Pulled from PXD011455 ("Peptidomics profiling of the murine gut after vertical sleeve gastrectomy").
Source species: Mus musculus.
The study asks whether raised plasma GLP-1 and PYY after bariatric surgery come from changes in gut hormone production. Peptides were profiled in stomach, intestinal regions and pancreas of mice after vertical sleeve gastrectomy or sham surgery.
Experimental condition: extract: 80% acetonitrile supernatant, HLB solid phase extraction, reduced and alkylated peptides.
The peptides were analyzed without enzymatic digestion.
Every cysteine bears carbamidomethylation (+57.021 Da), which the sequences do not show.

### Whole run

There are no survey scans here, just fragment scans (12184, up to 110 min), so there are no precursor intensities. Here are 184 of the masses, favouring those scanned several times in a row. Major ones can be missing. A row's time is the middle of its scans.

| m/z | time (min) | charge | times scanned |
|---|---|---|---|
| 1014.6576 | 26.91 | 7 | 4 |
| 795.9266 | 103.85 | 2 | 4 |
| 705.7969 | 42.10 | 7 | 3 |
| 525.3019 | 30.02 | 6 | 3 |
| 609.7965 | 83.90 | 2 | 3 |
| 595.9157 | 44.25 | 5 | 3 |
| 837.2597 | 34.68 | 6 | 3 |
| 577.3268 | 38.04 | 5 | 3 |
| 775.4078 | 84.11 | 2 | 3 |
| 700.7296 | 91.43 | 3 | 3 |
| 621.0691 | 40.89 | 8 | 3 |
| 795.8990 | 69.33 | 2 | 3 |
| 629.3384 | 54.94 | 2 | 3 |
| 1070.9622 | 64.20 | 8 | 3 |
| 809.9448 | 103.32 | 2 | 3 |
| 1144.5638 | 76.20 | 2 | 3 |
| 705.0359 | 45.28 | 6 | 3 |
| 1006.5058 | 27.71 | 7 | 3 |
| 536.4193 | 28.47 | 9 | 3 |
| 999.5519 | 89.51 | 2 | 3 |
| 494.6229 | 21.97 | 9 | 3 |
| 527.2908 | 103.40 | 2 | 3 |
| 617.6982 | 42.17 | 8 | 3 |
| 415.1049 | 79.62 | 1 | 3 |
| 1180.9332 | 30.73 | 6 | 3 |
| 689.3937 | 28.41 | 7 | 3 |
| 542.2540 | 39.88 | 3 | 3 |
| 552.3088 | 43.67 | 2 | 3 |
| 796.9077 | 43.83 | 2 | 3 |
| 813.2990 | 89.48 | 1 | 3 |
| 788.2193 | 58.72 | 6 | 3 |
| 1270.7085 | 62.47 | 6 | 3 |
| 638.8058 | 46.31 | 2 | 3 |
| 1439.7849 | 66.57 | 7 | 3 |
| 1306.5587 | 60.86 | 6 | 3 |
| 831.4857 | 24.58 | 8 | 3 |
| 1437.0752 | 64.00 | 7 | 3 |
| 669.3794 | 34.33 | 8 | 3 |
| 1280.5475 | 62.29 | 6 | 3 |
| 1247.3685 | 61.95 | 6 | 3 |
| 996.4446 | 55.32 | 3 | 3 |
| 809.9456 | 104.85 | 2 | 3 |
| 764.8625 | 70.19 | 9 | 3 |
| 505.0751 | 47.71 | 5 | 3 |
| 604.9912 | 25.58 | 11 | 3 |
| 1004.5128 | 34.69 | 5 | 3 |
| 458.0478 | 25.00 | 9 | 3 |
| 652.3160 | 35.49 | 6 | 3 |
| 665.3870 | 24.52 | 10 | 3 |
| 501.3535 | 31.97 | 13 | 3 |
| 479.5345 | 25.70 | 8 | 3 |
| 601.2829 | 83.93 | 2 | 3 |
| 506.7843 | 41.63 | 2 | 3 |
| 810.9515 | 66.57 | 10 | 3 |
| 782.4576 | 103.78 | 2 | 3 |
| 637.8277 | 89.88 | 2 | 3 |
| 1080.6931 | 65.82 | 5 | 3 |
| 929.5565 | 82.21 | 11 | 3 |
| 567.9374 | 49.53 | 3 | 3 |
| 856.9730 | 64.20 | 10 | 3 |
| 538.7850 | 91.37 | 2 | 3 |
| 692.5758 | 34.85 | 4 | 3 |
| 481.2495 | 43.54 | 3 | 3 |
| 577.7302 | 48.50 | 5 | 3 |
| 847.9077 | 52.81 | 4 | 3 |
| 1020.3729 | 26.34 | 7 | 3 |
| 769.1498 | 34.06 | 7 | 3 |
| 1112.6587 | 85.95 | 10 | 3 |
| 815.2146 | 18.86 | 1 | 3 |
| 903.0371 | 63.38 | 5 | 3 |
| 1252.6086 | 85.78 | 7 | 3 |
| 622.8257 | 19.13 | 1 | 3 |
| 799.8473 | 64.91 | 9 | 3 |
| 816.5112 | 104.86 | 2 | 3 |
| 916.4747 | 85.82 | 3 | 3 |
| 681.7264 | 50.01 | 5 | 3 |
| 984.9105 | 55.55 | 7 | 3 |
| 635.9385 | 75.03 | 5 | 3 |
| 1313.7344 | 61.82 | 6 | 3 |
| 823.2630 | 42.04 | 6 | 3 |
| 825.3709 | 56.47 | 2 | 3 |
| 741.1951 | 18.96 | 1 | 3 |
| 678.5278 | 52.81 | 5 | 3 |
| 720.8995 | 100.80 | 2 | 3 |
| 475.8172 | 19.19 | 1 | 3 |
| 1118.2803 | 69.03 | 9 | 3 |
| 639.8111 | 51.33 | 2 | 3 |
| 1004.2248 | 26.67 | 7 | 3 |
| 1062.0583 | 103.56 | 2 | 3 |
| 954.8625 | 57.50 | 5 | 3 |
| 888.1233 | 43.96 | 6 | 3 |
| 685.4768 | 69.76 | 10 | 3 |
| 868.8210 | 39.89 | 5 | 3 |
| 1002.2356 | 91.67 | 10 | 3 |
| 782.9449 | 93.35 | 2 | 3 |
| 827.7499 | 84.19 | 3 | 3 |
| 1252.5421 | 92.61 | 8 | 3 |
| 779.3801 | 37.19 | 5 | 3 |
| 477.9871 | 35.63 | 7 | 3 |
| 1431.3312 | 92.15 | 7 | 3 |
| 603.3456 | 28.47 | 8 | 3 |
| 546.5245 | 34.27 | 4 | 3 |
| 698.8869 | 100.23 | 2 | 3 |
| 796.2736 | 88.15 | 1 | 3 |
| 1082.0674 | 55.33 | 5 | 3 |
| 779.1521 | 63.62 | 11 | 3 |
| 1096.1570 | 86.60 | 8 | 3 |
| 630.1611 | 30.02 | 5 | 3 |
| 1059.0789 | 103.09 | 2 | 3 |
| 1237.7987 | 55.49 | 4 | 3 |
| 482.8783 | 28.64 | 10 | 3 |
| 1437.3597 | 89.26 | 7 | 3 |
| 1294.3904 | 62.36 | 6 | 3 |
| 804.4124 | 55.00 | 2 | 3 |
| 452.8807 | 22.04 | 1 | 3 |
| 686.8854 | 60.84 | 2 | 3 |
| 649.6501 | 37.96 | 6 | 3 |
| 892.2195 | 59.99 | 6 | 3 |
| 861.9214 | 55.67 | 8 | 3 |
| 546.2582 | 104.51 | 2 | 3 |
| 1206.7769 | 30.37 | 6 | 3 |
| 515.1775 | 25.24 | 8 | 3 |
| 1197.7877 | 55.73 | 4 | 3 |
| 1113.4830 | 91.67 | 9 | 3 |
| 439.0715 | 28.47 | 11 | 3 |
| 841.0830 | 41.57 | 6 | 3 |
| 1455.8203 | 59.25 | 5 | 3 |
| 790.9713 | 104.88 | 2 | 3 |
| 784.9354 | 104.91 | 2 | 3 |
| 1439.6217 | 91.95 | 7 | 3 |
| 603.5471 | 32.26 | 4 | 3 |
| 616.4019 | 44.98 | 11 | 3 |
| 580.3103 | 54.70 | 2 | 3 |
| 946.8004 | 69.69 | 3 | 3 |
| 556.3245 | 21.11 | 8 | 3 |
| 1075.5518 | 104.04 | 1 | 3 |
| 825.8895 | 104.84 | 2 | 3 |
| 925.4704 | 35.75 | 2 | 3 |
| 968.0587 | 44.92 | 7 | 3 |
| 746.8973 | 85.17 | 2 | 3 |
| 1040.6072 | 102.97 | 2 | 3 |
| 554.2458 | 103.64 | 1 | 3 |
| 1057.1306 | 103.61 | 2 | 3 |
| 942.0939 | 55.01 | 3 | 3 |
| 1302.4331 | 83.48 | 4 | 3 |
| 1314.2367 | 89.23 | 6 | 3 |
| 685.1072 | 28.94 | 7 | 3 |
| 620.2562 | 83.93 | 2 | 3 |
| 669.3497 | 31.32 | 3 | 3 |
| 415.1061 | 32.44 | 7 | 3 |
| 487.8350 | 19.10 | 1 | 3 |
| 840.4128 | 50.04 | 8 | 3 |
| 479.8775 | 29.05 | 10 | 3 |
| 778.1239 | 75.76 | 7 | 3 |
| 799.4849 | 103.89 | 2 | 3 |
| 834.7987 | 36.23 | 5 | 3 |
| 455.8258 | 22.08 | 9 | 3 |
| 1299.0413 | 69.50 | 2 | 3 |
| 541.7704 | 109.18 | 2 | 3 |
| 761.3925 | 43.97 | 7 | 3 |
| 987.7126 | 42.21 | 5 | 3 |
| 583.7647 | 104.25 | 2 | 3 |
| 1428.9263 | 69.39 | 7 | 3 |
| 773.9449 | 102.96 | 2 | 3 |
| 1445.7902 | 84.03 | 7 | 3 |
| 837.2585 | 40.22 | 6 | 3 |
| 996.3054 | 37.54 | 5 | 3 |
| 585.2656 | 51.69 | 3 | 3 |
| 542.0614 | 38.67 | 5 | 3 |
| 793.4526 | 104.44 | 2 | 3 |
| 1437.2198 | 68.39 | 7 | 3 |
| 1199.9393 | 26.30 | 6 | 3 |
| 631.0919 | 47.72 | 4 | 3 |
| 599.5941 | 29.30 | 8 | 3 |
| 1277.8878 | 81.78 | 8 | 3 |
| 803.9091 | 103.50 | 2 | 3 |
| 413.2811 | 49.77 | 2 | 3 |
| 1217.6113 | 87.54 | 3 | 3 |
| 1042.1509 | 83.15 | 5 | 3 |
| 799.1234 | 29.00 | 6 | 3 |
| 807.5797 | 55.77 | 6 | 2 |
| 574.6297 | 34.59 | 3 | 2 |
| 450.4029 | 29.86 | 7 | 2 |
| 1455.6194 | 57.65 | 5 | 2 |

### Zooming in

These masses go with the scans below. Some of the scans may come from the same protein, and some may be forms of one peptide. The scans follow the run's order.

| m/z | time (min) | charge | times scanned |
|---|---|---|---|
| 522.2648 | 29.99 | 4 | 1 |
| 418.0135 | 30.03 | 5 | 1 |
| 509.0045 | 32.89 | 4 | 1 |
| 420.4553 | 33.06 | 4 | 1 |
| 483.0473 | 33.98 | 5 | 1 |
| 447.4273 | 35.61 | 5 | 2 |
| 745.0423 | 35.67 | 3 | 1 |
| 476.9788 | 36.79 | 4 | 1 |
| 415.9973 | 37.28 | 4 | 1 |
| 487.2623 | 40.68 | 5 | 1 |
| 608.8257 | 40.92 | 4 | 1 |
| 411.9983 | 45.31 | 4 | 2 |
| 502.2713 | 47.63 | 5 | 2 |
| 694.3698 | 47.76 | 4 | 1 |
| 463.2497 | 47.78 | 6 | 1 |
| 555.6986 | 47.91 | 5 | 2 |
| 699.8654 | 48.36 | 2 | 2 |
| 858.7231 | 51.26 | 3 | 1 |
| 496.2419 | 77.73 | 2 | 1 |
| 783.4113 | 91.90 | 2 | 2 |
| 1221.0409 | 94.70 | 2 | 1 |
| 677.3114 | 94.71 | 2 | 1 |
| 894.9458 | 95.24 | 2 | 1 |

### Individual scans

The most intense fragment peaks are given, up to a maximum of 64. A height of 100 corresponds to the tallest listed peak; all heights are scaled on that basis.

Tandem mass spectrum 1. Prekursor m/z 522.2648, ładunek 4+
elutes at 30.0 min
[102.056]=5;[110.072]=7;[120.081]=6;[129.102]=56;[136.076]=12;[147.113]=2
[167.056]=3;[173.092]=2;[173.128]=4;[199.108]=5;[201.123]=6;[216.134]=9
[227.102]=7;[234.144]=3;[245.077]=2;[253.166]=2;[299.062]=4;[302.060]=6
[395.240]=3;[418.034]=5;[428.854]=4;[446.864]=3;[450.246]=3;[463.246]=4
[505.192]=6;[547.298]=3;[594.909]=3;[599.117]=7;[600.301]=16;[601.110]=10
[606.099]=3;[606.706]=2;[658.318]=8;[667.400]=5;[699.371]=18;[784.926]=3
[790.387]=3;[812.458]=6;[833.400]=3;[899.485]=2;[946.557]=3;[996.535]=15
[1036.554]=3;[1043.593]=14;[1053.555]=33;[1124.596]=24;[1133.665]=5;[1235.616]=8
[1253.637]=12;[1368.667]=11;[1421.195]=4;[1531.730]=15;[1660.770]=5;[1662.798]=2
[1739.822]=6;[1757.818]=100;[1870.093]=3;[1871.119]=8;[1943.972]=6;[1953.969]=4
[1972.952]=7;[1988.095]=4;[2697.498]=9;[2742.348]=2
Interpretation: ISKPEYDEAGPSIVHRKC
Match confidence: 0.99
Source protein: Actin, gamma-enteric smooth muscle (Actg2, P63268)
Ions assigned:
463.25	y3
600.30	y4
699.37	y5
812.46	y6
899.49	y7
450.25	y7++
996.54	y8
1053.56	y9
1124.60	y10
1253.64	y11
1368.67	y12
1531.73	y13
1660.77	y14
1757.82	y15
1972.95	y17
658.32	y17+++
201.12	b2
833.40	b7
1235.62	y11-H2O
1739.82	y15-H2O
173.13	a2
199.11	int PE-CO
216.13	int SK
227.10	int PE
245.08	int DE
505.19	int PEYD
102.06	immonium E
110.07	immonium H
136.08	immonium Y

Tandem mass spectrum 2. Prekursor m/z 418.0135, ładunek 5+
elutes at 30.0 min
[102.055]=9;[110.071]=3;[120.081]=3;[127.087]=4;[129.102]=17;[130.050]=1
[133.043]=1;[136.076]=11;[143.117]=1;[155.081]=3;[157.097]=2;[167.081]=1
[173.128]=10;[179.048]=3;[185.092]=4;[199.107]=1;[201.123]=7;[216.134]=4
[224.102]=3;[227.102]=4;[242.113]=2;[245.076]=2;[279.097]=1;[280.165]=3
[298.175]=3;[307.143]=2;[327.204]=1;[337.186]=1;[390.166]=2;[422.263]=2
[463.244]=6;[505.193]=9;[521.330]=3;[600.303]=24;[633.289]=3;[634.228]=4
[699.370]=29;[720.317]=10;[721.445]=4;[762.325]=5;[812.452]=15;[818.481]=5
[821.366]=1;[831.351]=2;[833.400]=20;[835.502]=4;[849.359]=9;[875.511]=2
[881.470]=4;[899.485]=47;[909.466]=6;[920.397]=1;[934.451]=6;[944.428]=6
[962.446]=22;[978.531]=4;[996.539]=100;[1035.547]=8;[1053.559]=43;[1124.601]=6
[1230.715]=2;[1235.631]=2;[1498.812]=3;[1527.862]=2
Same neutral mass as scan 1, at another charge and at about the same time. Recurring here: that scan's y3, y4, y5, y6, y7, y8, y9 and y10.
Interpretation: ISKPEYDEAGPSIVHRKC
Match confidence: 0.98
Source protein: Actin, gamma-enteric smooth muscle (Actg2, P63268)
Ions assigned:
179.05	y1
307.14	y2
463.24	y3
600.30	y4
699.37	y5
812.45	y6
899.49	y7
996.54	y8
1053.56	y9
1124.60	y10
201.12	b2
833.40	b7
962.45	b8
881.47	y7-H2O
978.53	y8-H2O
1035.55	y9-H2O
1235.63	y11-H2O
934.45	y16-H2O++
944.43	b8-H2O
173.13	a2
127.09	int GP-CO
155.08	int GP
157.10	int PS-CO
167.08	int PS-H2O
185.09	int PS
199.11	int PE-CO
216.13	int SK
224.10	int GPS-H2O
227.10	int PE
242.11	int GPS
245.08	int DE
279.10	int YD
280.17	int PSI-H2O
298.18	int PSI
390.17	int PEY
422.26	int HRK
505.19	int PEYD
521.33	int VHRK
102.06	immonium E
110.07	immonium H
133.04	immonium C(cam)
136.08	immonium Y

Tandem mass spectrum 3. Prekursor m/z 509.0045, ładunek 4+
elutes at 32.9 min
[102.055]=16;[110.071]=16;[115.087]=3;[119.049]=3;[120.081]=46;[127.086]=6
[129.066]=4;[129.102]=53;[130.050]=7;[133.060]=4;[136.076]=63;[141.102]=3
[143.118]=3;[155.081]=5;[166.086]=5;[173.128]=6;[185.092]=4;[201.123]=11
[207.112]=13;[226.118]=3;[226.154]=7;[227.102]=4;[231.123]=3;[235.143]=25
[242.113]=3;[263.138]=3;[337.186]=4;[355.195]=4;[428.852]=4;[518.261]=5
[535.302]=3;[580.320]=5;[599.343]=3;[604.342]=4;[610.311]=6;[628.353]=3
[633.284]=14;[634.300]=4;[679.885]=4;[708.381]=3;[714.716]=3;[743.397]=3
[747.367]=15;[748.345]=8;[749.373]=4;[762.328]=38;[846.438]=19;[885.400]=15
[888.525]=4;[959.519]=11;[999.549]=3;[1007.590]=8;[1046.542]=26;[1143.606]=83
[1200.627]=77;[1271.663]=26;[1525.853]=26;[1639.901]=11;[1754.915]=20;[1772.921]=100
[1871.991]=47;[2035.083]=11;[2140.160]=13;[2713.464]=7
Interpretation: KPEYDEAGPSIVHRKCF
Match confidence: 0.99
Source protein: Actin, gamma-enteric smooth muscle (Actg2, P63268)
Ions assigned:
166.09	y1
610.31	y4
747.37	y5
846.44	y6
959.52	y7
1143.61	y9
1200.63	y10
1271.66	y11
226.15	b2
355.20	b3
518.26	b4
633.28	b5
762.33	b6
337.19	b3-H2O
127.09	int GP-CO
129.07	int AG
155.08	int GP
173.13	int SI-CO
185.09	int PS
201.12	int SI
226.12	int AGP
227.10	int PE
242.11	int GPS
102.06	immonium E
110.07	immonium H
120.08	immonium F
136.08	immonium Y

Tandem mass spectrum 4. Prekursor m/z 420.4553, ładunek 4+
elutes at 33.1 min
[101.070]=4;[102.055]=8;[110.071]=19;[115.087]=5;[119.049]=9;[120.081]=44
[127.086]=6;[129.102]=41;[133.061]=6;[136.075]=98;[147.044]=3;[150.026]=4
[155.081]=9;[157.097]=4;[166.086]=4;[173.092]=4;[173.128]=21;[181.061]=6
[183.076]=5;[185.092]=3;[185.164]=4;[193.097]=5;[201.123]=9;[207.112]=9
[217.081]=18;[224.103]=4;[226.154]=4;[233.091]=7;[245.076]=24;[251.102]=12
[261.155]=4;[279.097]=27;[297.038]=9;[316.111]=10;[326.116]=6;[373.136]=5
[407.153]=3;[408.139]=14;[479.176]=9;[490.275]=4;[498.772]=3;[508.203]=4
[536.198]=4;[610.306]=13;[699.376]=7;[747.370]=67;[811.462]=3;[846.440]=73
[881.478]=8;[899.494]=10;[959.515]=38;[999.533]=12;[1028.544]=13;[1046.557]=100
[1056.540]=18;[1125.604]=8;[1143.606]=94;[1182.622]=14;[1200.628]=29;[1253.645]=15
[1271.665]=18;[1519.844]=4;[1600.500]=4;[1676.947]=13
Relative to scan 3, the neutral mass is about 354.20 Da lighter. The peaks in common include that scan's y1, y4, y5, y6, y7, y9, y10 and y11. Moved by the same mass: scan 3's b6 to 408.14 (b3 here).
Interpretation: YDEAGPSIVHRKCF
Match confidence: 0.99
Source protein: Actin, gamma-enteric smooth muscle (Actg2, P63268) (or a close relative)
Ions assigned:
166.09	y1
326.12	y2
610.31	y4
747.37	y5
846.44	y6
959.52	y7
1046.56	y8
1143.61	y9
1200.63	y10
1271.67	y11
279.10	b2
408.14	b3
479.18	b4
536.20	b5
1028.54	y8-H2O
1125.60	y9-H2O
1182.62	y10-H2O
1253.65	y11-H2O
251.10	a2
508.20	a5
127.09	int GP-CO
155.08	int GP
157.10	int PS-CO
173.13	int SI-CO
185.09	int PS
201.12	int SI
217.08	int DE-CO
245.08	int DE
316.11	int DEA
373.14	int DEAG
102.06	immonium E
110.07	immonium H
120.08	immonium F
136.08	immonium Y

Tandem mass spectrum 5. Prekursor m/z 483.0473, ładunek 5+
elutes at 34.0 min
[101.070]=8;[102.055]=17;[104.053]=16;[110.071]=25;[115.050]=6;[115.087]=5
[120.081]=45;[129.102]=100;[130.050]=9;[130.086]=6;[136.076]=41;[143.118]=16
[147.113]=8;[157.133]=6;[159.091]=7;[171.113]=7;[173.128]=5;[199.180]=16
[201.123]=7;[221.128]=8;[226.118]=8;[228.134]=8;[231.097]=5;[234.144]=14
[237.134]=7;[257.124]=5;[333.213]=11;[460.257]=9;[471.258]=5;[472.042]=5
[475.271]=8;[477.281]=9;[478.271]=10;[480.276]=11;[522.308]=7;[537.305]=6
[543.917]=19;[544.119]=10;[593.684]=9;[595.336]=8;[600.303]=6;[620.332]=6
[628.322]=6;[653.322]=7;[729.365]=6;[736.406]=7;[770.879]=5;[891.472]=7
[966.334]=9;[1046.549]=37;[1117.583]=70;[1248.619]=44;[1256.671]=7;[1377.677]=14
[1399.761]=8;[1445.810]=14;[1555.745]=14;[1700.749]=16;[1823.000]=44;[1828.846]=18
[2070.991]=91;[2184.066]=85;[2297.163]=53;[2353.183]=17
Interpretation: GGLINKKCYEMASHLRRSQY
Match confidence: 0.99
Source protein: Profilin-1 (Pfn1, P62962)
Ions assigned:
237.13	y5+++
1046.55	y8
1117.58	y9
1248.62	y10
1377.68	y11
770.88	y12++
1700.75	y13
1828.85	y14
2070.99	y16
2184.07	y17
2297.16	y18
115.05	b2
228.13	b3
471.26	y7-H2O++
143.12	int GL-CO
171.11	int GL
101.07	immonium Q
102.06	immonium E
104.05	immonium M
110.07	immonium H
136.08	immonium Y

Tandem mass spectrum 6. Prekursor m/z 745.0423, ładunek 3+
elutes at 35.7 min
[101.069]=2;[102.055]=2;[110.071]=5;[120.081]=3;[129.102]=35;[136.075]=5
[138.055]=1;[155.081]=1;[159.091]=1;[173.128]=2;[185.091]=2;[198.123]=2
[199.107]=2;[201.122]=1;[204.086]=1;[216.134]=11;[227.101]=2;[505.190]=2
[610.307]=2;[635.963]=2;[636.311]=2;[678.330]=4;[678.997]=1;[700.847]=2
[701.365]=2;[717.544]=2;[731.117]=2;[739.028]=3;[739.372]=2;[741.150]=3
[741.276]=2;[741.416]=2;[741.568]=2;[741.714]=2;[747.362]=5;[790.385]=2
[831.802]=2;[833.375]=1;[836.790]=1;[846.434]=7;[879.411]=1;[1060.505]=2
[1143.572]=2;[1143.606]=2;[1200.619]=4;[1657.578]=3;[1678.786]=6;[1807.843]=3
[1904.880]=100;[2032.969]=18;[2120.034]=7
Relative to scan 2, the neutral mass is about 147.07 Da heavier. The peaks in common include that scan's b2. Shifted by that mass: scan 2's y3 to 610.31 (y4 here), y4 to 747.36 (y5 here), y5 to 846.43 (y6 here), y8 to 1143.61 (y9 here), y9 to 1200.62 (y10 here).
Interpretation: ISKPEYDEAGPSIVHRKCF
Match confidence: 0.99
Source protein: Actin, gamma-enteric smooth muscle (Actg2, P63268)
Ions assigned:
610.31	y4
747.36	y5
846.43	y6
1143.61	y9
1200.62	y10
700.85	y12++
1678.79	y14
1807.84	y15
1904.88	y16
2032.97	y17
678.33	y17+++
1060.51	y18++
201.12	b2
173.13	a2
739.03	precursor-H2O+++
155.08	int GP
185.09	int PS
198.12	int SK-H2O
199.11	int PE-CO
216.13	int SK
227.10	int PE
505.19	int PEYD
102.06	immonium E
110.07	immonium H
120.08	immonium F
136.08	immonium Y

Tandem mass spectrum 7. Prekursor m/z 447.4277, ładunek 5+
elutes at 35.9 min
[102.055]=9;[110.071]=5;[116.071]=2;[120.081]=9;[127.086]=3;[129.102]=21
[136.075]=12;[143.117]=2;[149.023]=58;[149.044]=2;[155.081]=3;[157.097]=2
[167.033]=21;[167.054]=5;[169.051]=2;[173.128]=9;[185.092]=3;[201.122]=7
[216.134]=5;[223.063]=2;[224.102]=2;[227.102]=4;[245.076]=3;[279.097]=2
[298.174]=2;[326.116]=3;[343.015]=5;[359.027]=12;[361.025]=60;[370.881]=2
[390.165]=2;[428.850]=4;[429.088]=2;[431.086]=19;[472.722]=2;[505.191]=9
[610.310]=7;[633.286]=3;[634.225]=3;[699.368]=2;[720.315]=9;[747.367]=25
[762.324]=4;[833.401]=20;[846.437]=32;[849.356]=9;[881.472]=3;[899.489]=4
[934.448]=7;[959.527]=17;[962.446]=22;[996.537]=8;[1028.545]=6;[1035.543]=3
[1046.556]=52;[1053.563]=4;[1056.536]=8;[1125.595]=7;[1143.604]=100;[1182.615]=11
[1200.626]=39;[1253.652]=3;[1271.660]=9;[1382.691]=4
Same neutral mass as scan 6, at another charge and at about the same time. Shared peaks include that scan's b2, y4, y5, y6, y9 and y10.
Interpretation: ISKPEYDEAGPSIVHRKCF
Match confidence: 0.99
Source protein: Actin, gamma-enteric smooth muscle (Actg2, P63268)
Ions assigned:
326.12	y2
610.31	y4
747.37	y5
846.44	y6
959.53	y7
1046.56	y8
1143.60	y9
1200.63	y10
1271.66	y11
201.12	b2
833.40	b7
962.45	b8
1028.55	y8-H2O
1125.60	y9-H2O
1182.62	y10-H2O
1253.65	y11-H2O
1382.69	y12-H2O
472.72	b8-H2O++
173.13	a2
934.45	a8
127.09	int GP-CO
155.08	int GP
157.10	int PS-CO
185.09	int PS
216.13	int SK
227.10	int PE
245.08	int DE
279.10	int YD
298.17	int PSI
390.17	int PEY
505.19	int PEYD
102.06	immonium E
110.07	immonium H
120.08	immonium F
136.08	immonium Y

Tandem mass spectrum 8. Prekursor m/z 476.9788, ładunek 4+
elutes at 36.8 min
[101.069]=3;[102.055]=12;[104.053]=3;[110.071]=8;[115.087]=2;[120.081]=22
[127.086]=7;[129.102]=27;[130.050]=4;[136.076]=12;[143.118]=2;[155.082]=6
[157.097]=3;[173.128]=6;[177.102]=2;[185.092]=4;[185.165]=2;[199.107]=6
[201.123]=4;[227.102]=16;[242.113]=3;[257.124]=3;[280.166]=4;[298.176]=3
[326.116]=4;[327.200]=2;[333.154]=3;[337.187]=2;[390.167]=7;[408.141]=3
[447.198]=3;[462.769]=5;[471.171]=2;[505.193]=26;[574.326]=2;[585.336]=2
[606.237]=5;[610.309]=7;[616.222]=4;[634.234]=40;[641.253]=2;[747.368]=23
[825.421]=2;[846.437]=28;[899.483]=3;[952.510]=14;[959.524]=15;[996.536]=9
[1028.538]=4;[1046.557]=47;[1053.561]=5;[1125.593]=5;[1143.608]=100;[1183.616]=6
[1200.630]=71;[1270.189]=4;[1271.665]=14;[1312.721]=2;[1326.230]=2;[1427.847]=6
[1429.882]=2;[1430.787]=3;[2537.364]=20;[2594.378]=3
Relative to scan 3, this peptide measures about 128.10 Da lighter. Recurring here: that scan's y4, y5, y6, y7, y9, y10 and y11. Shifted by that mass: that scan's b4 to 390.17 (b3 here), b5 to 505.19 (b4 here), b6 to 634.23 (b5 here).
Interpretation: PEYDEAGPSIVHRKCF
Match confidence: 0.99
Source protein: Actin, gamma-enteric smooth muscle (Actg2, P63268)
Ions assigned:
326.12	y2
610.31	y4
747.37	y5
846.44	y6
959.52	y7
1046.56	y8
1143.61	y9
1200.63	y10
1271.67	y11
227.10	b2
390.17	b3
505.19	b4
634.23	b5
1028.54	y8-H2O
1125.59	y9-H2O
616.22	b5-H2O
199.11	a2
606.24	a5
127.09	int GP-CO
155.08	int GP
157.10	int PS-CO
173.13	int SI-CO
185.09	int PS
201.12	int SI
242.11	int GPS
280.17	int PSI-H2O
298.18	int PSI
408.14	int EYD
102.06	immonium E
110.07	immonium H
120.08	immonium F
136.08	immonium Y

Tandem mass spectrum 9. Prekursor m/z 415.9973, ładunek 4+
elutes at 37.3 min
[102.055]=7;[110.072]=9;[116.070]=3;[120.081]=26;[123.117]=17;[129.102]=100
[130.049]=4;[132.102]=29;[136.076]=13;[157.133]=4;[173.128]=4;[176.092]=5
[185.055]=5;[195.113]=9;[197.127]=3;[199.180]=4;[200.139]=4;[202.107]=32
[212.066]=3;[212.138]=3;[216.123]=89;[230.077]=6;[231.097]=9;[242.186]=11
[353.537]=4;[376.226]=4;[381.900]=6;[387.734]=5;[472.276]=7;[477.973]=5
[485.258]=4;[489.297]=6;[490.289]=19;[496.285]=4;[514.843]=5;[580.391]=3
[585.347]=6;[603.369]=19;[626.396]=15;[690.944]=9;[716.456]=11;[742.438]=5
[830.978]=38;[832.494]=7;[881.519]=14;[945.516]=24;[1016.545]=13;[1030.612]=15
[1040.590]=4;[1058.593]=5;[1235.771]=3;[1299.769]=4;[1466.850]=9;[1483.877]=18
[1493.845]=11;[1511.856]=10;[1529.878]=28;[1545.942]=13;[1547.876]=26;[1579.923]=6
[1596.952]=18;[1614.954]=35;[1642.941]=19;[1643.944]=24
Interpretation: DNM[+15.9949]KKALKLLKTEL
Match confidence: 0.99
Source protein: Anterior gradient protein 2 homolog (Agr2, O88312)
Ions assigned:
132.10	y1
490.29	y4
603.37	y5
716.46	y6
514.84	y9++
477.97	y12+++
1545.94	y13
230.08	b2
945.52	b8
1058.59	b9
353.54	b9+++
1299.77	b11
1529.88	b13
472.28	y4-H2O
212.07	b2-H2O
881.52	b8-CH4SO
1040.59	b9-H2O
1511.86	b13-H2O
1030.61	a9
102.06	immonium E

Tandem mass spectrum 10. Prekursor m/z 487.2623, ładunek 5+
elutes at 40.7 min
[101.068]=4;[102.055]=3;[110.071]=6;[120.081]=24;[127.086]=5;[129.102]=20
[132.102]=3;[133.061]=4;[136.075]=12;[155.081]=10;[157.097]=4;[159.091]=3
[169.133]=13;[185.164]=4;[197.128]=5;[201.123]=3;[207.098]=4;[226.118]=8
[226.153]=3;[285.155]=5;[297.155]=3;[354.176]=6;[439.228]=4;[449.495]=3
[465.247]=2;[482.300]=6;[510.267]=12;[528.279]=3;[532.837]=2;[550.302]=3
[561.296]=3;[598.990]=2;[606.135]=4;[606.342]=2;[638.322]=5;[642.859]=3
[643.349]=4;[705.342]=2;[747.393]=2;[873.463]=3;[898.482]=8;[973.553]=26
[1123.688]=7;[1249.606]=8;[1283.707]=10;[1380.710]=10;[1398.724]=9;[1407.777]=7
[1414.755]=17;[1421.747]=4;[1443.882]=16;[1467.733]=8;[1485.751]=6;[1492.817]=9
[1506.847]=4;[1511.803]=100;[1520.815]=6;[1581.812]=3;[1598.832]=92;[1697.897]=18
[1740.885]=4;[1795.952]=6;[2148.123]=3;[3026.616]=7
Interpretation: VGQPGAAGPVSPMCPGRIRHFKI
Match confidence: 0.99
Source protein: Alpha-2-HS-glycoprotein (Ahsg, P29699)
Ions assigned:
132.10	y1
1123.69	y9
1283.71	y10
1414.76	y11
1511.80	y12
1598.83	y13
1697.90	y14
598.99	y15+++
2148.12	y20
157.10	b2
285.16	b3
439.23	b5
510.27	b6
638.32	b8
1581.81	y13-NH3
129.10	a2
127.09	int PG-CO
155.08	int PG
169.13	int PV-CO
197.13	int PV
226.12	int QP
297.16	int PGAA
354.18	int QPGA
110.07	immonium H
120.08	immonium F

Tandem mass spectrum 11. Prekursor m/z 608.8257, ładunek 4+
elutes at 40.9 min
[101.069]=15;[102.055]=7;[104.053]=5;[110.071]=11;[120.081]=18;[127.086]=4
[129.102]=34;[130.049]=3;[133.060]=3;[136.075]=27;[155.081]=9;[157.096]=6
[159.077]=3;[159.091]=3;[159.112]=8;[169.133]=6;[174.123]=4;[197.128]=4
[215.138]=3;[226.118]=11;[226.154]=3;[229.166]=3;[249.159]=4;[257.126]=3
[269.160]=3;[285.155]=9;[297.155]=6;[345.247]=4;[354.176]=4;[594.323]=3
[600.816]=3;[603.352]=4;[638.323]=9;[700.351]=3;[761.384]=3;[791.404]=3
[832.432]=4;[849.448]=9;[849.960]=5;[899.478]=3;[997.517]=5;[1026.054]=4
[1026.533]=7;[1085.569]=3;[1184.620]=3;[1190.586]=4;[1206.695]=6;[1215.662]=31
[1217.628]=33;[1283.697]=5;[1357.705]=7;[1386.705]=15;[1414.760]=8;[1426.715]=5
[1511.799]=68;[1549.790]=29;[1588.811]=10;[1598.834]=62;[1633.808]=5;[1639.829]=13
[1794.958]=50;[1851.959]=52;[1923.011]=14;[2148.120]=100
Same neutral mass as scan 10, in a different charge state and at about the same time. Shared peaks include that scan's b2, b3, b8, y10, y11, y12, y13 and y20.
Interpretation: VGQPGAAGPVSPMCPGRIRHFKI
Match confidence: 0.99
Source protein: Alpha-2-HS-glycoprotein (Ahsg, P29699)
Ions assigned:
1283.70	y10
1414.76	y11
1511.80	y12
1598.83	y13
849.45	y14++
1794.96	y15
1851.96	y16
1923.01	y17
997.52	y18++
2148.12	y20
157.10	b2
285.16	b3
638.32	b8
791.40	y13-NH3++
129.10	a2
127.09	int PG-CO
155.08	int PG
169.13	int PV-CO
197.13	int PV
226.12	int QP
297.16	int PGAA
354.18	int QPGA
104.05	immonium M
110.07	immonium H
120.08	immonium F

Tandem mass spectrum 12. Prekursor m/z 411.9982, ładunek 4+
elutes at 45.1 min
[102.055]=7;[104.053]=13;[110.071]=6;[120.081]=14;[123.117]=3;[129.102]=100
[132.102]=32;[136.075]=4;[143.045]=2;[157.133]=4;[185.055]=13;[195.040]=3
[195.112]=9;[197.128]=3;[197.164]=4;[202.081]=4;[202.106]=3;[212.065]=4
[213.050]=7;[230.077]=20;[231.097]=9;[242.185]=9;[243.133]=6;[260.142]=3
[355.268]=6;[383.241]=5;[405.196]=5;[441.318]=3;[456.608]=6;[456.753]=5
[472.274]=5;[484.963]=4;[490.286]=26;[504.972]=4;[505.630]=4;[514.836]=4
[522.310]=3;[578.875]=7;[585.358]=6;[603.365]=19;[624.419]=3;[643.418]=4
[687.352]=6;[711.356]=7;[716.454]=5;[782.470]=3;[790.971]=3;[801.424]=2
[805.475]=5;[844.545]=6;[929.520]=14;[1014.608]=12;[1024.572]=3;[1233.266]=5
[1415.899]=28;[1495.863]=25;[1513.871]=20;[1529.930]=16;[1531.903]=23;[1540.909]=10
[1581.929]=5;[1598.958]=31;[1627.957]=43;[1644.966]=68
Against scan 9, this peptide measures about 16.00 Da lighter. Shared peaks include that scan's b2, y1, y4, y5, y6 and y9++. Moved by the same mass: scan 9's b8 to 929.52, b13 to 1513.87, y13 to 1529.93.
Interpretation: DNMKKALKLLKTEL
Match confidence: 0.99
Source protein: Anterior gradient protein 2 homolog (Agr2, O88312)
Ions assigned:
132.10	y1
490.29	y4
603.37	y5
716.45	y6
844.55	y7
514.84	y9++
1415.90	y12
1529.93	y13
383.24	y13++++
230.08	b2
801.42	b7
929.52	b8
1513.87	b13
243.13	y2-H2O
472.27	y4-H2O
585.36	y5-H2O
212.07	b2-H2O
213.05	b2-NH3
456.75	b8-NH3++
1495.86	b13-H2O
202.08	a2
1644.97	precursor
355.27	int LKL
441.32	int KKAL
102.06	immonium E
104.05	immonium M

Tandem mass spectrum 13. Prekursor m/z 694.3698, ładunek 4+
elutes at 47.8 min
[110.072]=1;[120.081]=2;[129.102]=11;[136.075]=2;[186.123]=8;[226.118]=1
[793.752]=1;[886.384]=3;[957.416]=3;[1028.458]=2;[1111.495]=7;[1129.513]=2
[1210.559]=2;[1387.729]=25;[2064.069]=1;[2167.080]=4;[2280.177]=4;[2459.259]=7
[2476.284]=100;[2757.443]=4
Interpretation: [+42.0106]-AGKPVLHHFNARGRMECIRWLLA
Match confidence: 0.60
Source protein: a variant or close relative of Glutathione S-transferase A1 (Gsta1, P13745), if the peptide is right
Ions assigned:
2167.08	y17
2280.18	y18
793.75	y19+++
2476.28	y20
2459.26	b20
1387.73	precursor++
186.12	int GK
110.07	immonium H
120.08	immonium F

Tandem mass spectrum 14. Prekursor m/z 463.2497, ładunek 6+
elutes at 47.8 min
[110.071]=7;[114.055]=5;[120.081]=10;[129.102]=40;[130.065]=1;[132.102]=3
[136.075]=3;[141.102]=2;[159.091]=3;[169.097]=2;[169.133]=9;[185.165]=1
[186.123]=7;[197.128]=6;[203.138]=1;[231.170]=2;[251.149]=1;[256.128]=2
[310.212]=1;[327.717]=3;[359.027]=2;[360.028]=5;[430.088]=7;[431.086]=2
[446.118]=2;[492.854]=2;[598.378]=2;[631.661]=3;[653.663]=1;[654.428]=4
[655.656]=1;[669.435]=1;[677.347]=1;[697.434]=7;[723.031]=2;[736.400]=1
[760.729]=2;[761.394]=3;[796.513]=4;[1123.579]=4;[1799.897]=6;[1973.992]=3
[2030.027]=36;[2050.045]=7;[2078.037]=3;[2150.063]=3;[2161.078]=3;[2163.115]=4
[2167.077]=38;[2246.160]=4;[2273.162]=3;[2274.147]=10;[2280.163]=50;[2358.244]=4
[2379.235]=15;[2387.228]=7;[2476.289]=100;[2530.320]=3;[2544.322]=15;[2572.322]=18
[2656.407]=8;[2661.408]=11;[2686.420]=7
Interpretation: [+42.0106]-AGKPVLHHFNARGRMECIRWLLA
Match confidence: 0.90
Source protein: a variant or close relative of Glutathione S-transferase A1 (Gsta1, P13745)
Ions assigned:
203.14	y2
631.66	y15+++
2030.03	y16
677.35	y16+++
2167.08	y17
723.03	y17+++
2280.16	y18
760.73	y18+++
2379.24	y19
2476.29	y20
2661.41	y22
114.06	b1
2273.16	b19
2572.32	b21
2150.06	y17-NH3
2544.32	a21
169.13	int PV-CO
186.12	int GK
197.13	int PV
251.15	int LH
310.21	int PVL
110.07	immonium H
120.08	immonium F
159.09	immonium W

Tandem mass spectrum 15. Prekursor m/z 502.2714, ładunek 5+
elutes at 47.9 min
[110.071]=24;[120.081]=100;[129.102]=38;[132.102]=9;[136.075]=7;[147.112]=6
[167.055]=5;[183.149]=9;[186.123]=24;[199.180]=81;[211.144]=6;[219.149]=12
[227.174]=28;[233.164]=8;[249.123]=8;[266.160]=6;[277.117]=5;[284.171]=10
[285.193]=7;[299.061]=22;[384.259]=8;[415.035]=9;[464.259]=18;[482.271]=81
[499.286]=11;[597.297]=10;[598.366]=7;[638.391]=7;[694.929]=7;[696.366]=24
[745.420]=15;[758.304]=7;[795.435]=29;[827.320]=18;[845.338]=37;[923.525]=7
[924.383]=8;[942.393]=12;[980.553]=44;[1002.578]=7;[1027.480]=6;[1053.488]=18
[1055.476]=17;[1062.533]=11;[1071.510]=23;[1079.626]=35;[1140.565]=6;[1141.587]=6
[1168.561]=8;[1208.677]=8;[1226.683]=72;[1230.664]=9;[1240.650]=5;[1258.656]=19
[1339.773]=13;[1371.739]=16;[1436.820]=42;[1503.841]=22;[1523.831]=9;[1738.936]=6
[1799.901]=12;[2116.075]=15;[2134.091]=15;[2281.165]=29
Interpretation: IIFEEHSQSPLFVGKVVDPTHK
Match confidence: 0.99
Source protein: Alpha-1-antitrypsin 1-5 (Serpina1e, Q00898)
Ions assigned:
147.11	y1
284.17	y2
482.27	y4
597.30	y5
696.37	y6
795.44	y7
923.53	y8
980.55	y9
1079.63	y10
1226.68	y11
1339.77	y12
1436.82	y13
1738.94	y16
2134.09	y19
2281.17	y20
227.17	b2
1071.51	b9
1168.56	b10
129.10	y1-H2O
266.16	y2-H2O
464.26	y4-H2O
1208.68	y11-H2O
2116.08	y19-H2O
1053.49	b9-H2O
199.18	a2
1140.57	a10
183.15	int PL-CO
186.12	int GK
211.14	int PL
249.12	int FE-CO
277.12	int FE
285.19	int VGK
384.26	int VGKV
110.07	immonium H
120.08	immonium F

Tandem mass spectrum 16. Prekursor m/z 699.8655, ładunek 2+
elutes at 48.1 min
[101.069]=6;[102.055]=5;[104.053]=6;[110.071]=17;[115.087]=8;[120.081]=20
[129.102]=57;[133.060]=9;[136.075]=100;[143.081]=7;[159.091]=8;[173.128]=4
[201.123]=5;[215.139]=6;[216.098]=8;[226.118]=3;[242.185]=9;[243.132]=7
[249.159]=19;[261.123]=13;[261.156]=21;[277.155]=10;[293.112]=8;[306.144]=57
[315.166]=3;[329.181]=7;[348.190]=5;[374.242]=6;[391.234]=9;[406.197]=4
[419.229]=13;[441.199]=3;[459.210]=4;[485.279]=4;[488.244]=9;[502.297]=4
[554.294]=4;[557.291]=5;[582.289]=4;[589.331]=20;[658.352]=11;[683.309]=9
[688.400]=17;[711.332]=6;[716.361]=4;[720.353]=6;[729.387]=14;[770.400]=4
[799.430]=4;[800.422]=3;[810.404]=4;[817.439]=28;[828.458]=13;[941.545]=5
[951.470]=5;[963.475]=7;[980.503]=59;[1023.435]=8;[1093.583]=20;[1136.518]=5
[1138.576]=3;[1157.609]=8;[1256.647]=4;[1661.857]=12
Interpretation: AAYLYEVSQLKN
Match confidence: 0.99
Source protein: Cytosolic non-specific dipeptidase (Cndp2, Q9D1A2)
Ions assigned:
133.06	y1
261.16	y2
374.24	y3
502.30	y4
589.33	y5
688.40	y6
817.44	y7
980.50	y8
1093.58	y9
1256.65	y10
143.08	b2
306.14	b3
419.23	b4
582.29	b5
711.33	b6
810.40	b7
1138.58	b10
799.43	y7-H2O
963.48	y8-NH3
115.09	a2
391.23	a4
554.29	a5
216.10	int SQ
242.19	int LK
249.16	int YL-CO
277.16	int YL
293.11	int YE
315.17	int VSQ
329.18	int SQL
348.19	int AYL
406.20	int LYE
101.07	immonium Q
102.06	immonium E
136.08	immonium Y

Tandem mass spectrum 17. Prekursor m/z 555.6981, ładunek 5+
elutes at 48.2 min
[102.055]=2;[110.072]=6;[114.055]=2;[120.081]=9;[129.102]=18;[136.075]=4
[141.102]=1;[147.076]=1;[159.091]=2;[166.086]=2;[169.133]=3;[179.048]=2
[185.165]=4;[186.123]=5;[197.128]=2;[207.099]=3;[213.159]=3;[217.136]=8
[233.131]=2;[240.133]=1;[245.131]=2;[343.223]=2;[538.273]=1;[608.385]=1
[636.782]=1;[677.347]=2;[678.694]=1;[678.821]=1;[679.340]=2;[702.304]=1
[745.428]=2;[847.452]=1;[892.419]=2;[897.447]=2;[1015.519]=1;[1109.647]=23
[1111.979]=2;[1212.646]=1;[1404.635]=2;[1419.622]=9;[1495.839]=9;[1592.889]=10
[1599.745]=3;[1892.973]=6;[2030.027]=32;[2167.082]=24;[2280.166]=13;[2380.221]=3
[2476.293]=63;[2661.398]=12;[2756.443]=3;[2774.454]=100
The same neutral mass as scan 14, at another charge and at about the same time. The peaks in common include scan 14's b1, y16, y16+++, y17, y18, y20 and y22.
Interpretation: [+42.0106]-AGKPVLHHFNARGRMECIRWLLA
Match confidence: 0.90
Source protein: a variant or close relative of Glutathione S-transferase A1 (Gsta1, P13745)
Ions assigned:
1892.97	y15
2030.03	y16
1015.52	y16++
677.35	y16+++
2167.08	y17
2280.17	y18
2476.29	y20
2661.40	y22
114.06	b1
745.43	b7
2774.45	precursor
169.13	int PV-CO
185.17	int VL-CO
186.12	int GK
197.13	int PV
213.16	int VL
102.06	immonium E
110.07	immonium H
120.08	immonium F
159.09	immonium W

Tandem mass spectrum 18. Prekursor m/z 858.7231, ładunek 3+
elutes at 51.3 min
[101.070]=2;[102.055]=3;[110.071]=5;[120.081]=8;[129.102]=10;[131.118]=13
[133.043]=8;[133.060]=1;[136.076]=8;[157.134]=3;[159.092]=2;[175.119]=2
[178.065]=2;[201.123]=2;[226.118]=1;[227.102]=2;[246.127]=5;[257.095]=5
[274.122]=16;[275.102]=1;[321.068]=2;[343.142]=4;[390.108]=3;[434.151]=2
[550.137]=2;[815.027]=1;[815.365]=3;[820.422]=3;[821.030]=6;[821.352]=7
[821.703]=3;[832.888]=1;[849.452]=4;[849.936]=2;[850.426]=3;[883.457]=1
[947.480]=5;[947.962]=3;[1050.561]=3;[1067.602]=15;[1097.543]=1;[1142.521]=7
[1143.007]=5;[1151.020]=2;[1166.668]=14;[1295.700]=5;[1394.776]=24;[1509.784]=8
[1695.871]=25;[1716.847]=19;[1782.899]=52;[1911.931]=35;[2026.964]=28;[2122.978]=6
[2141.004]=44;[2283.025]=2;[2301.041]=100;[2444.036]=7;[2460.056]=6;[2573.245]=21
Interpretation: LCCNDESGEDVEVPYVRYTIR
Match confidence: 0.99
Source protein: Ubiquitin-like modifier-activating enzyme 1 (Uba1, Q02053)
Ions assigned:
175.12	y1
1067.60	y8
1166.67	y9
1295.70	y10
1394.78	y11
1509.78	y12
1695.87	y14
1782.90	y15
1911.93	y16
2026.96	y17
2141.00	y18
2301.04	y19
1151.02	y19++
821.03	y20+++
274.12	b2
434.15	b3
1050.56	y8-NH3
947.48	y16-H2O++
947.96	y16-NH3++
2122.98	y18-H2O
2283.03	y19-H2O
1142.52	y19-NH3++
2444.04	y20-NH3
246.13	a2
321.07	int CC
390.11	int CND
550.14	int CCND
102.06	immonium E
133.04	immonium C(cam)
136.08	immonium Y

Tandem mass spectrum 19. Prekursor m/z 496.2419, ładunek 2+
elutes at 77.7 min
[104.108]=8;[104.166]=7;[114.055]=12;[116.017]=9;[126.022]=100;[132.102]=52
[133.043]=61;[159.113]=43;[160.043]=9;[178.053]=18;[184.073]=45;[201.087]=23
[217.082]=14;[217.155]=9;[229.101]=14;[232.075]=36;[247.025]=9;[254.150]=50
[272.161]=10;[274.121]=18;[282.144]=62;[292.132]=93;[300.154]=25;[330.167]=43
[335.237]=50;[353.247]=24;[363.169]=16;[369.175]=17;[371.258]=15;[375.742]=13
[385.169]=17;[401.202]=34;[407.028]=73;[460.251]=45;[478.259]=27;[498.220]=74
Interpretation: [+42.0106]-ASVSELACI
Match confidence: 0.90
Source protein: Large ribosomal subunit protein P1 (Rplp1, P47955)
Ions assigned:
132.10	y1
292.13	y2
363.17	y3
114.06	b1
201.09	b2
300.15	b3
274.12	y2-H2O
282.14	b3-H2O
369.18	b4-H2O
498.22	b5-H2O
272.16	a3
330.17	int SEL
401.20	int SELA
133.04	immonium C(cam)

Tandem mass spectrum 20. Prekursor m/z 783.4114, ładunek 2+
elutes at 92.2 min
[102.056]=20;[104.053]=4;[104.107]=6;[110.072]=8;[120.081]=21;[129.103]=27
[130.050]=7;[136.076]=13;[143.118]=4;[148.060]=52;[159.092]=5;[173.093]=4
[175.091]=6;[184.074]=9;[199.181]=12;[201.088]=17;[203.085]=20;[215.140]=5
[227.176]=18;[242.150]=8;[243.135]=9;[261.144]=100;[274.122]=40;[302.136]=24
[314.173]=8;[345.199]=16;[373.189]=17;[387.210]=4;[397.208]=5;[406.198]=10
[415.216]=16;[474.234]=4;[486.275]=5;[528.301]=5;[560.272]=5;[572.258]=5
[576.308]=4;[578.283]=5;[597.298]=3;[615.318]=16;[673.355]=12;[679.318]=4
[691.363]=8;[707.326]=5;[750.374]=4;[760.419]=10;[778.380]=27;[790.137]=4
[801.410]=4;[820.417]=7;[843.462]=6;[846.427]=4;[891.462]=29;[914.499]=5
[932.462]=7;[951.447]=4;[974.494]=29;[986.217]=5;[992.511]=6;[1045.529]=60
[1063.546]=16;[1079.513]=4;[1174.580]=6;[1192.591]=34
Interpretation: MAAVLEYLTAEILE
Match confidence: 0.99
Source protein: Histone H2A type 2-A (Hist2h2aa1, Q6GSS7) (or a close relative)
Ions assigned:
148.06	y1
261.14	y2
203.09	b2
274.12	b3
373.19	b4
486.28	b5
615.32	b6
778.38	b7
891.46	b8
992.51	b9
1063.55	b10
1192.59	b11
130.05	y1-H2O
243.14	y2-H2O
974.49	b9-H2O
1045.53	b10-H2O
1174.58	b11-H2O
175.09	a2
173.09	int TA
199.18	int IL-CO
201.09	int AE
215.14	int LT
227.18	int IL
242.15	int AAV
302.14	int TAE
314.17	int AEI
406.20	int LEY
415.22	int LTAE
102.06	immonium E
104.05	immonium M
136.08	immonium Y

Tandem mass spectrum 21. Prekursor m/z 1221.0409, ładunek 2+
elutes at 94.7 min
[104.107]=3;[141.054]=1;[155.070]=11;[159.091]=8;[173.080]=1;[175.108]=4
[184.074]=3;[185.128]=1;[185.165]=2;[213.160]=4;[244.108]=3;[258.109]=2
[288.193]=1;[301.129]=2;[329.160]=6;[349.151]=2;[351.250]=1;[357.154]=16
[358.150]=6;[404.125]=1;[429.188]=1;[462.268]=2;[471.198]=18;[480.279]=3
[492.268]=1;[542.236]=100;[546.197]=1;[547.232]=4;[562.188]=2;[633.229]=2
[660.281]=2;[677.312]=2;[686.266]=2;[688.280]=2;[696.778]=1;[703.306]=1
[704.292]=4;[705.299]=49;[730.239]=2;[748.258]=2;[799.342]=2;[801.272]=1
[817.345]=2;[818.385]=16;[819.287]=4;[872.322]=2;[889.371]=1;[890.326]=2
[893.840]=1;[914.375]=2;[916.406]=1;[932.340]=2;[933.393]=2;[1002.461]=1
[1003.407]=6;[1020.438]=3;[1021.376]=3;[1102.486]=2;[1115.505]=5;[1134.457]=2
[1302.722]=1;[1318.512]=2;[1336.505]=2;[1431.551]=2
Interpretation: [+42.0106]-AGWNAYIDSLMADGTCQDAAIVG
Match confidence: 0.90
Source protein: Profilin-1 (Pfn1, P62962)
Ions assigned:
175.11	y2
288.19	y3
357.15	b3
471.20	b4
542.24	b5
705.30	b6
818.39	b7
1020.44	b9
688.28	b6-NH3
1003.41	b9-NH3
1115.51	b10-H2O
329.16	a3
185.13	int AI
185.17	int IV-CO
213.16	int IV
244.11	int GW
258.11	int DAA
301.13	int WN
349.15	int NAY
358.15	int GWN
404.13	int CQD
429.19	int GWNA
159.09	immonium W

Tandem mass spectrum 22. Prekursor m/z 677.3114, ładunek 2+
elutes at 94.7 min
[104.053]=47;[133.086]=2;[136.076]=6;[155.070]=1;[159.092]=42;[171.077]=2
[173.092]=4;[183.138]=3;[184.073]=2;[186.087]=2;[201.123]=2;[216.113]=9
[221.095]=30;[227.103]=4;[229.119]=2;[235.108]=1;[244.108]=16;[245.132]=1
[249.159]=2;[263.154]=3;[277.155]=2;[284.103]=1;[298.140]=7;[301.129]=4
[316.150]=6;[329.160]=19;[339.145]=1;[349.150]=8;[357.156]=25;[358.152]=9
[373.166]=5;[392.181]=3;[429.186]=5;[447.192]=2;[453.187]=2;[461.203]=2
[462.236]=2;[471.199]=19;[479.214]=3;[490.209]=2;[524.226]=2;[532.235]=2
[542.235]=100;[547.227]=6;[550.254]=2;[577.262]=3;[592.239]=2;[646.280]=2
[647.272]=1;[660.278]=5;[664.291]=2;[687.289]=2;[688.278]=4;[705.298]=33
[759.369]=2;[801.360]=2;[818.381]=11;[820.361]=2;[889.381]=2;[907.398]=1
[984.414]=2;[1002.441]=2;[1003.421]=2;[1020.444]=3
Compared with scan 21, this peptide measures about 1087.46 Da lighter. Recurring here: that scan's b3, b4, b5, b6, b7 and b9.
Interpretation: [+42.0106]-AGWNAYIDSLMA
Match confidence: 0.99
Source protein: Profilin-1 (Pfn1, P62962)
Ions assigned:
221.10	y2
171.08	b2
357.16	b3
471.20	b4
542.24	b5
705.30	b6
818.38	b7
1020.44	b9
339.15	b3-H2O
453.19	b4-H2O
524.23	b5-H2O
687.29	b6-H2O
688.28	b6-NH3
801.36	b7-NH3
1003.42	b9-NH3
329.16	a3
186.09	int NA
201.12	int SL
216.11	int GW-CO
229.12	int ID
235.11	int AY
244.11	int GW
245.13	int LM
249.16	int YI-CO
277.16	int YI
298.14	int IDS-H2O
301.13	int WN
316.15	int IDS
349.15	int NAY
358.15	int GWN
392.18	int YID
429.19	int GWNA
447.19	int DSLM
462.24	int NAYI
479.21	int YIDS
104.05	immonium M
136.08	immonium Y
159.09	immonium W

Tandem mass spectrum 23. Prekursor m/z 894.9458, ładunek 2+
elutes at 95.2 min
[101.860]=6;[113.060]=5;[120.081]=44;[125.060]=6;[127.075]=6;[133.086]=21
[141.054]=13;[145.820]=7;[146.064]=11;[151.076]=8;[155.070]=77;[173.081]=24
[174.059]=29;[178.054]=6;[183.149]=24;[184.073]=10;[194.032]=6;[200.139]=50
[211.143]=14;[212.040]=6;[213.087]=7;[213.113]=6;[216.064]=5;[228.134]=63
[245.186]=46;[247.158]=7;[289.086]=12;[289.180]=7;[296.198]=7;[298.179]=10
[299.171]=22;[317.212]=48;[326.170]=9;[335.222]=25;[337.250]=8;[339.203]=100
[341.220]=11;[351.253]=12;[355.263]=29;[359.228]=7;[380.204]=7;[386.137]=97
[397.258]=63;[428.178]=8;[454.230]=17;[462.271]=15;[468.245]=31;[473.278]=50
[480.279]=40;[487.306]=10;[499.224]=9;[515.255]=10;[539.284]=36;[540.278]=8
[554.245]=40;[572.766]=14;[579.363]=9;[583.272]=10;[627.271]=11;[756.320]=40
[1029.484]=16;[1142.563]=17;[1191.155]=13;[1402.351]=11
Interpretation: [+42.0106]-MDPLQEANGTFALNLL
Match confidence: 0.99
Source protein: Serpin B6 (Serpinb6, Q60854)
Ions assigned:
245.19	y2
359.23	y3
174.06	b1
289.09	b2
386.14	b3
499.22	b4
627.27	b5
756.32	b6
341.22	y3-H2O
146.06	a1
299.17	int ALN
326.17	int DPL
339.20	int PLQ
454.23	int DPLQ
468.25	int PLQE
539.28	int PLQEA
120.08	immonium F

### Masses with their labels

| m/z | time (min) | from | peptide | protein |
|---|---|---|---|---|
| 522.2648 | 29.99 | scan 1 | ISKPEYDEAGPSIVHRKC | Actg2 |
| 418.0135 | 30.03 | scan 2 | ISKPEYDEAGPSIVHRKC | Actg2 |
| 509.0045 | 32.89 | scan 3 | KPEYDEAGPSIVHRKCF | Actg2 |
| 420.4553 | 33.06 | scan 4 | YDEAGPSIVHRKCF | Actg2 (or a close relative) |
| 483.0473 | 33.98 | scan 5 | GGLINKKCYEMASHLRRSQY | Pfn1 |
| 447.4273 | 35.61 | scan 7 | ISKPEYDEAGPSIVHRKCF | Actg2 |
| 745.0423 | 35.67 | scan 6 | ISKPEYDEAGPSIVHRKCF | Actg2 |
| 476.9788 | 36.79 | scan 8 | PEYDEAGPSIVHRKCF | Actg2 |
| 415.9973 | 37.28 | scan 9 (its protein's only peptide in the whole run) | DNM[+15.9949]KKALKLLKTEL | Agr2 (rests on one peptide) |
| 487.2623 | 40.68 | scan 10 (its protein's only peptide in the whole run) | VGQPGAAGPVSPMCPGRIRHFKI | Ahsg (rests on one peptide) |
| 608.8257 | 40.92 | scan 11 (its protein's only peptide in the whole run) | VGQPGAAGPVSPMCPGRIRHFKI | Ahsg (rests on one peptide) |
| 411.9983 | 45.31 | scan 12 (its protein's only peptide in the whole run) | DNMKKALKLLKTEL | Agr2 (rests on one peptide) |
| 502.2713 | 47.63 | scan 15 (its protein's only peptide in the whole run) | IIFEEHSQSPLFVGKVVDPTHK | Serpina1e (rests on one peptide) |
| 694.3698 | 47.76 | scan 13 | [+42.0106]-AGKPVLHHFNARGRMECIRWLLA (uncertain) | a variant or close relative of Gsta1, if the peptide is right |
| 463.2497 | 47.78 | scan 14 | [+42.0106]-AGKPVLHHFNARGRMECIRWLLA | a variant or close relative of Gsta1 |
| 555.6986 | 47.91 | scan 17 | [+42.0106]-AGKPVLHHFNARGRMECIRWLLA | a variant or close relative of Gsta1 |
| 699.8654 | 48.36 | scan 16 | AAYLYEVSQLKN | Cndp2 |
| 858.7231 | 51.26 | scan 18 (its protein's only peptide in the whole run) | LCCNDESGEDVEVPYVRYTIR | Uba1 (rests on one peptide) |
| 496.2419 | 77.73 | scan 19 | [+42.0106]-ASVSELACI | Rplp1 |
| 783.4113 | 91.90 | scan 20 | MAAVLEYLTAEILE | Hist2h2aa1 (or a close relative) |
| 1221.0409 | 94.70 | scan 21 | [+42.0106]-AGWNAYIDSLMADGTCQDAAIVG | Pfn1 |
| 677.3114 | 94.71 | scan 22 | [+42.0106]-AGWNAYIDSLMA | Pfn1 |
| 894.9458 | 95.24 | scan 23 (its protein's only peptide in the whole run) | [+42.0106]-MDPLQEANGTFALNLL | Serpinb6 (rests on one peptide) |

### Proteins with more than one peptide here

- Scans 1, 2, 3, 4, 6, 7 and 8: 5 peptides of Actin, gamma-enteric smooth muscle (Actg2, P63268). These scans cover residues 358-376 of its 376 residues. 1 of the peptides could also come from a close relative.
- Scans 5, 21 and 22: 3 peptides of Profilin-1 (Pfn1, P62962). These scans cover residues 2-24 and 121-140 of its 140 residues.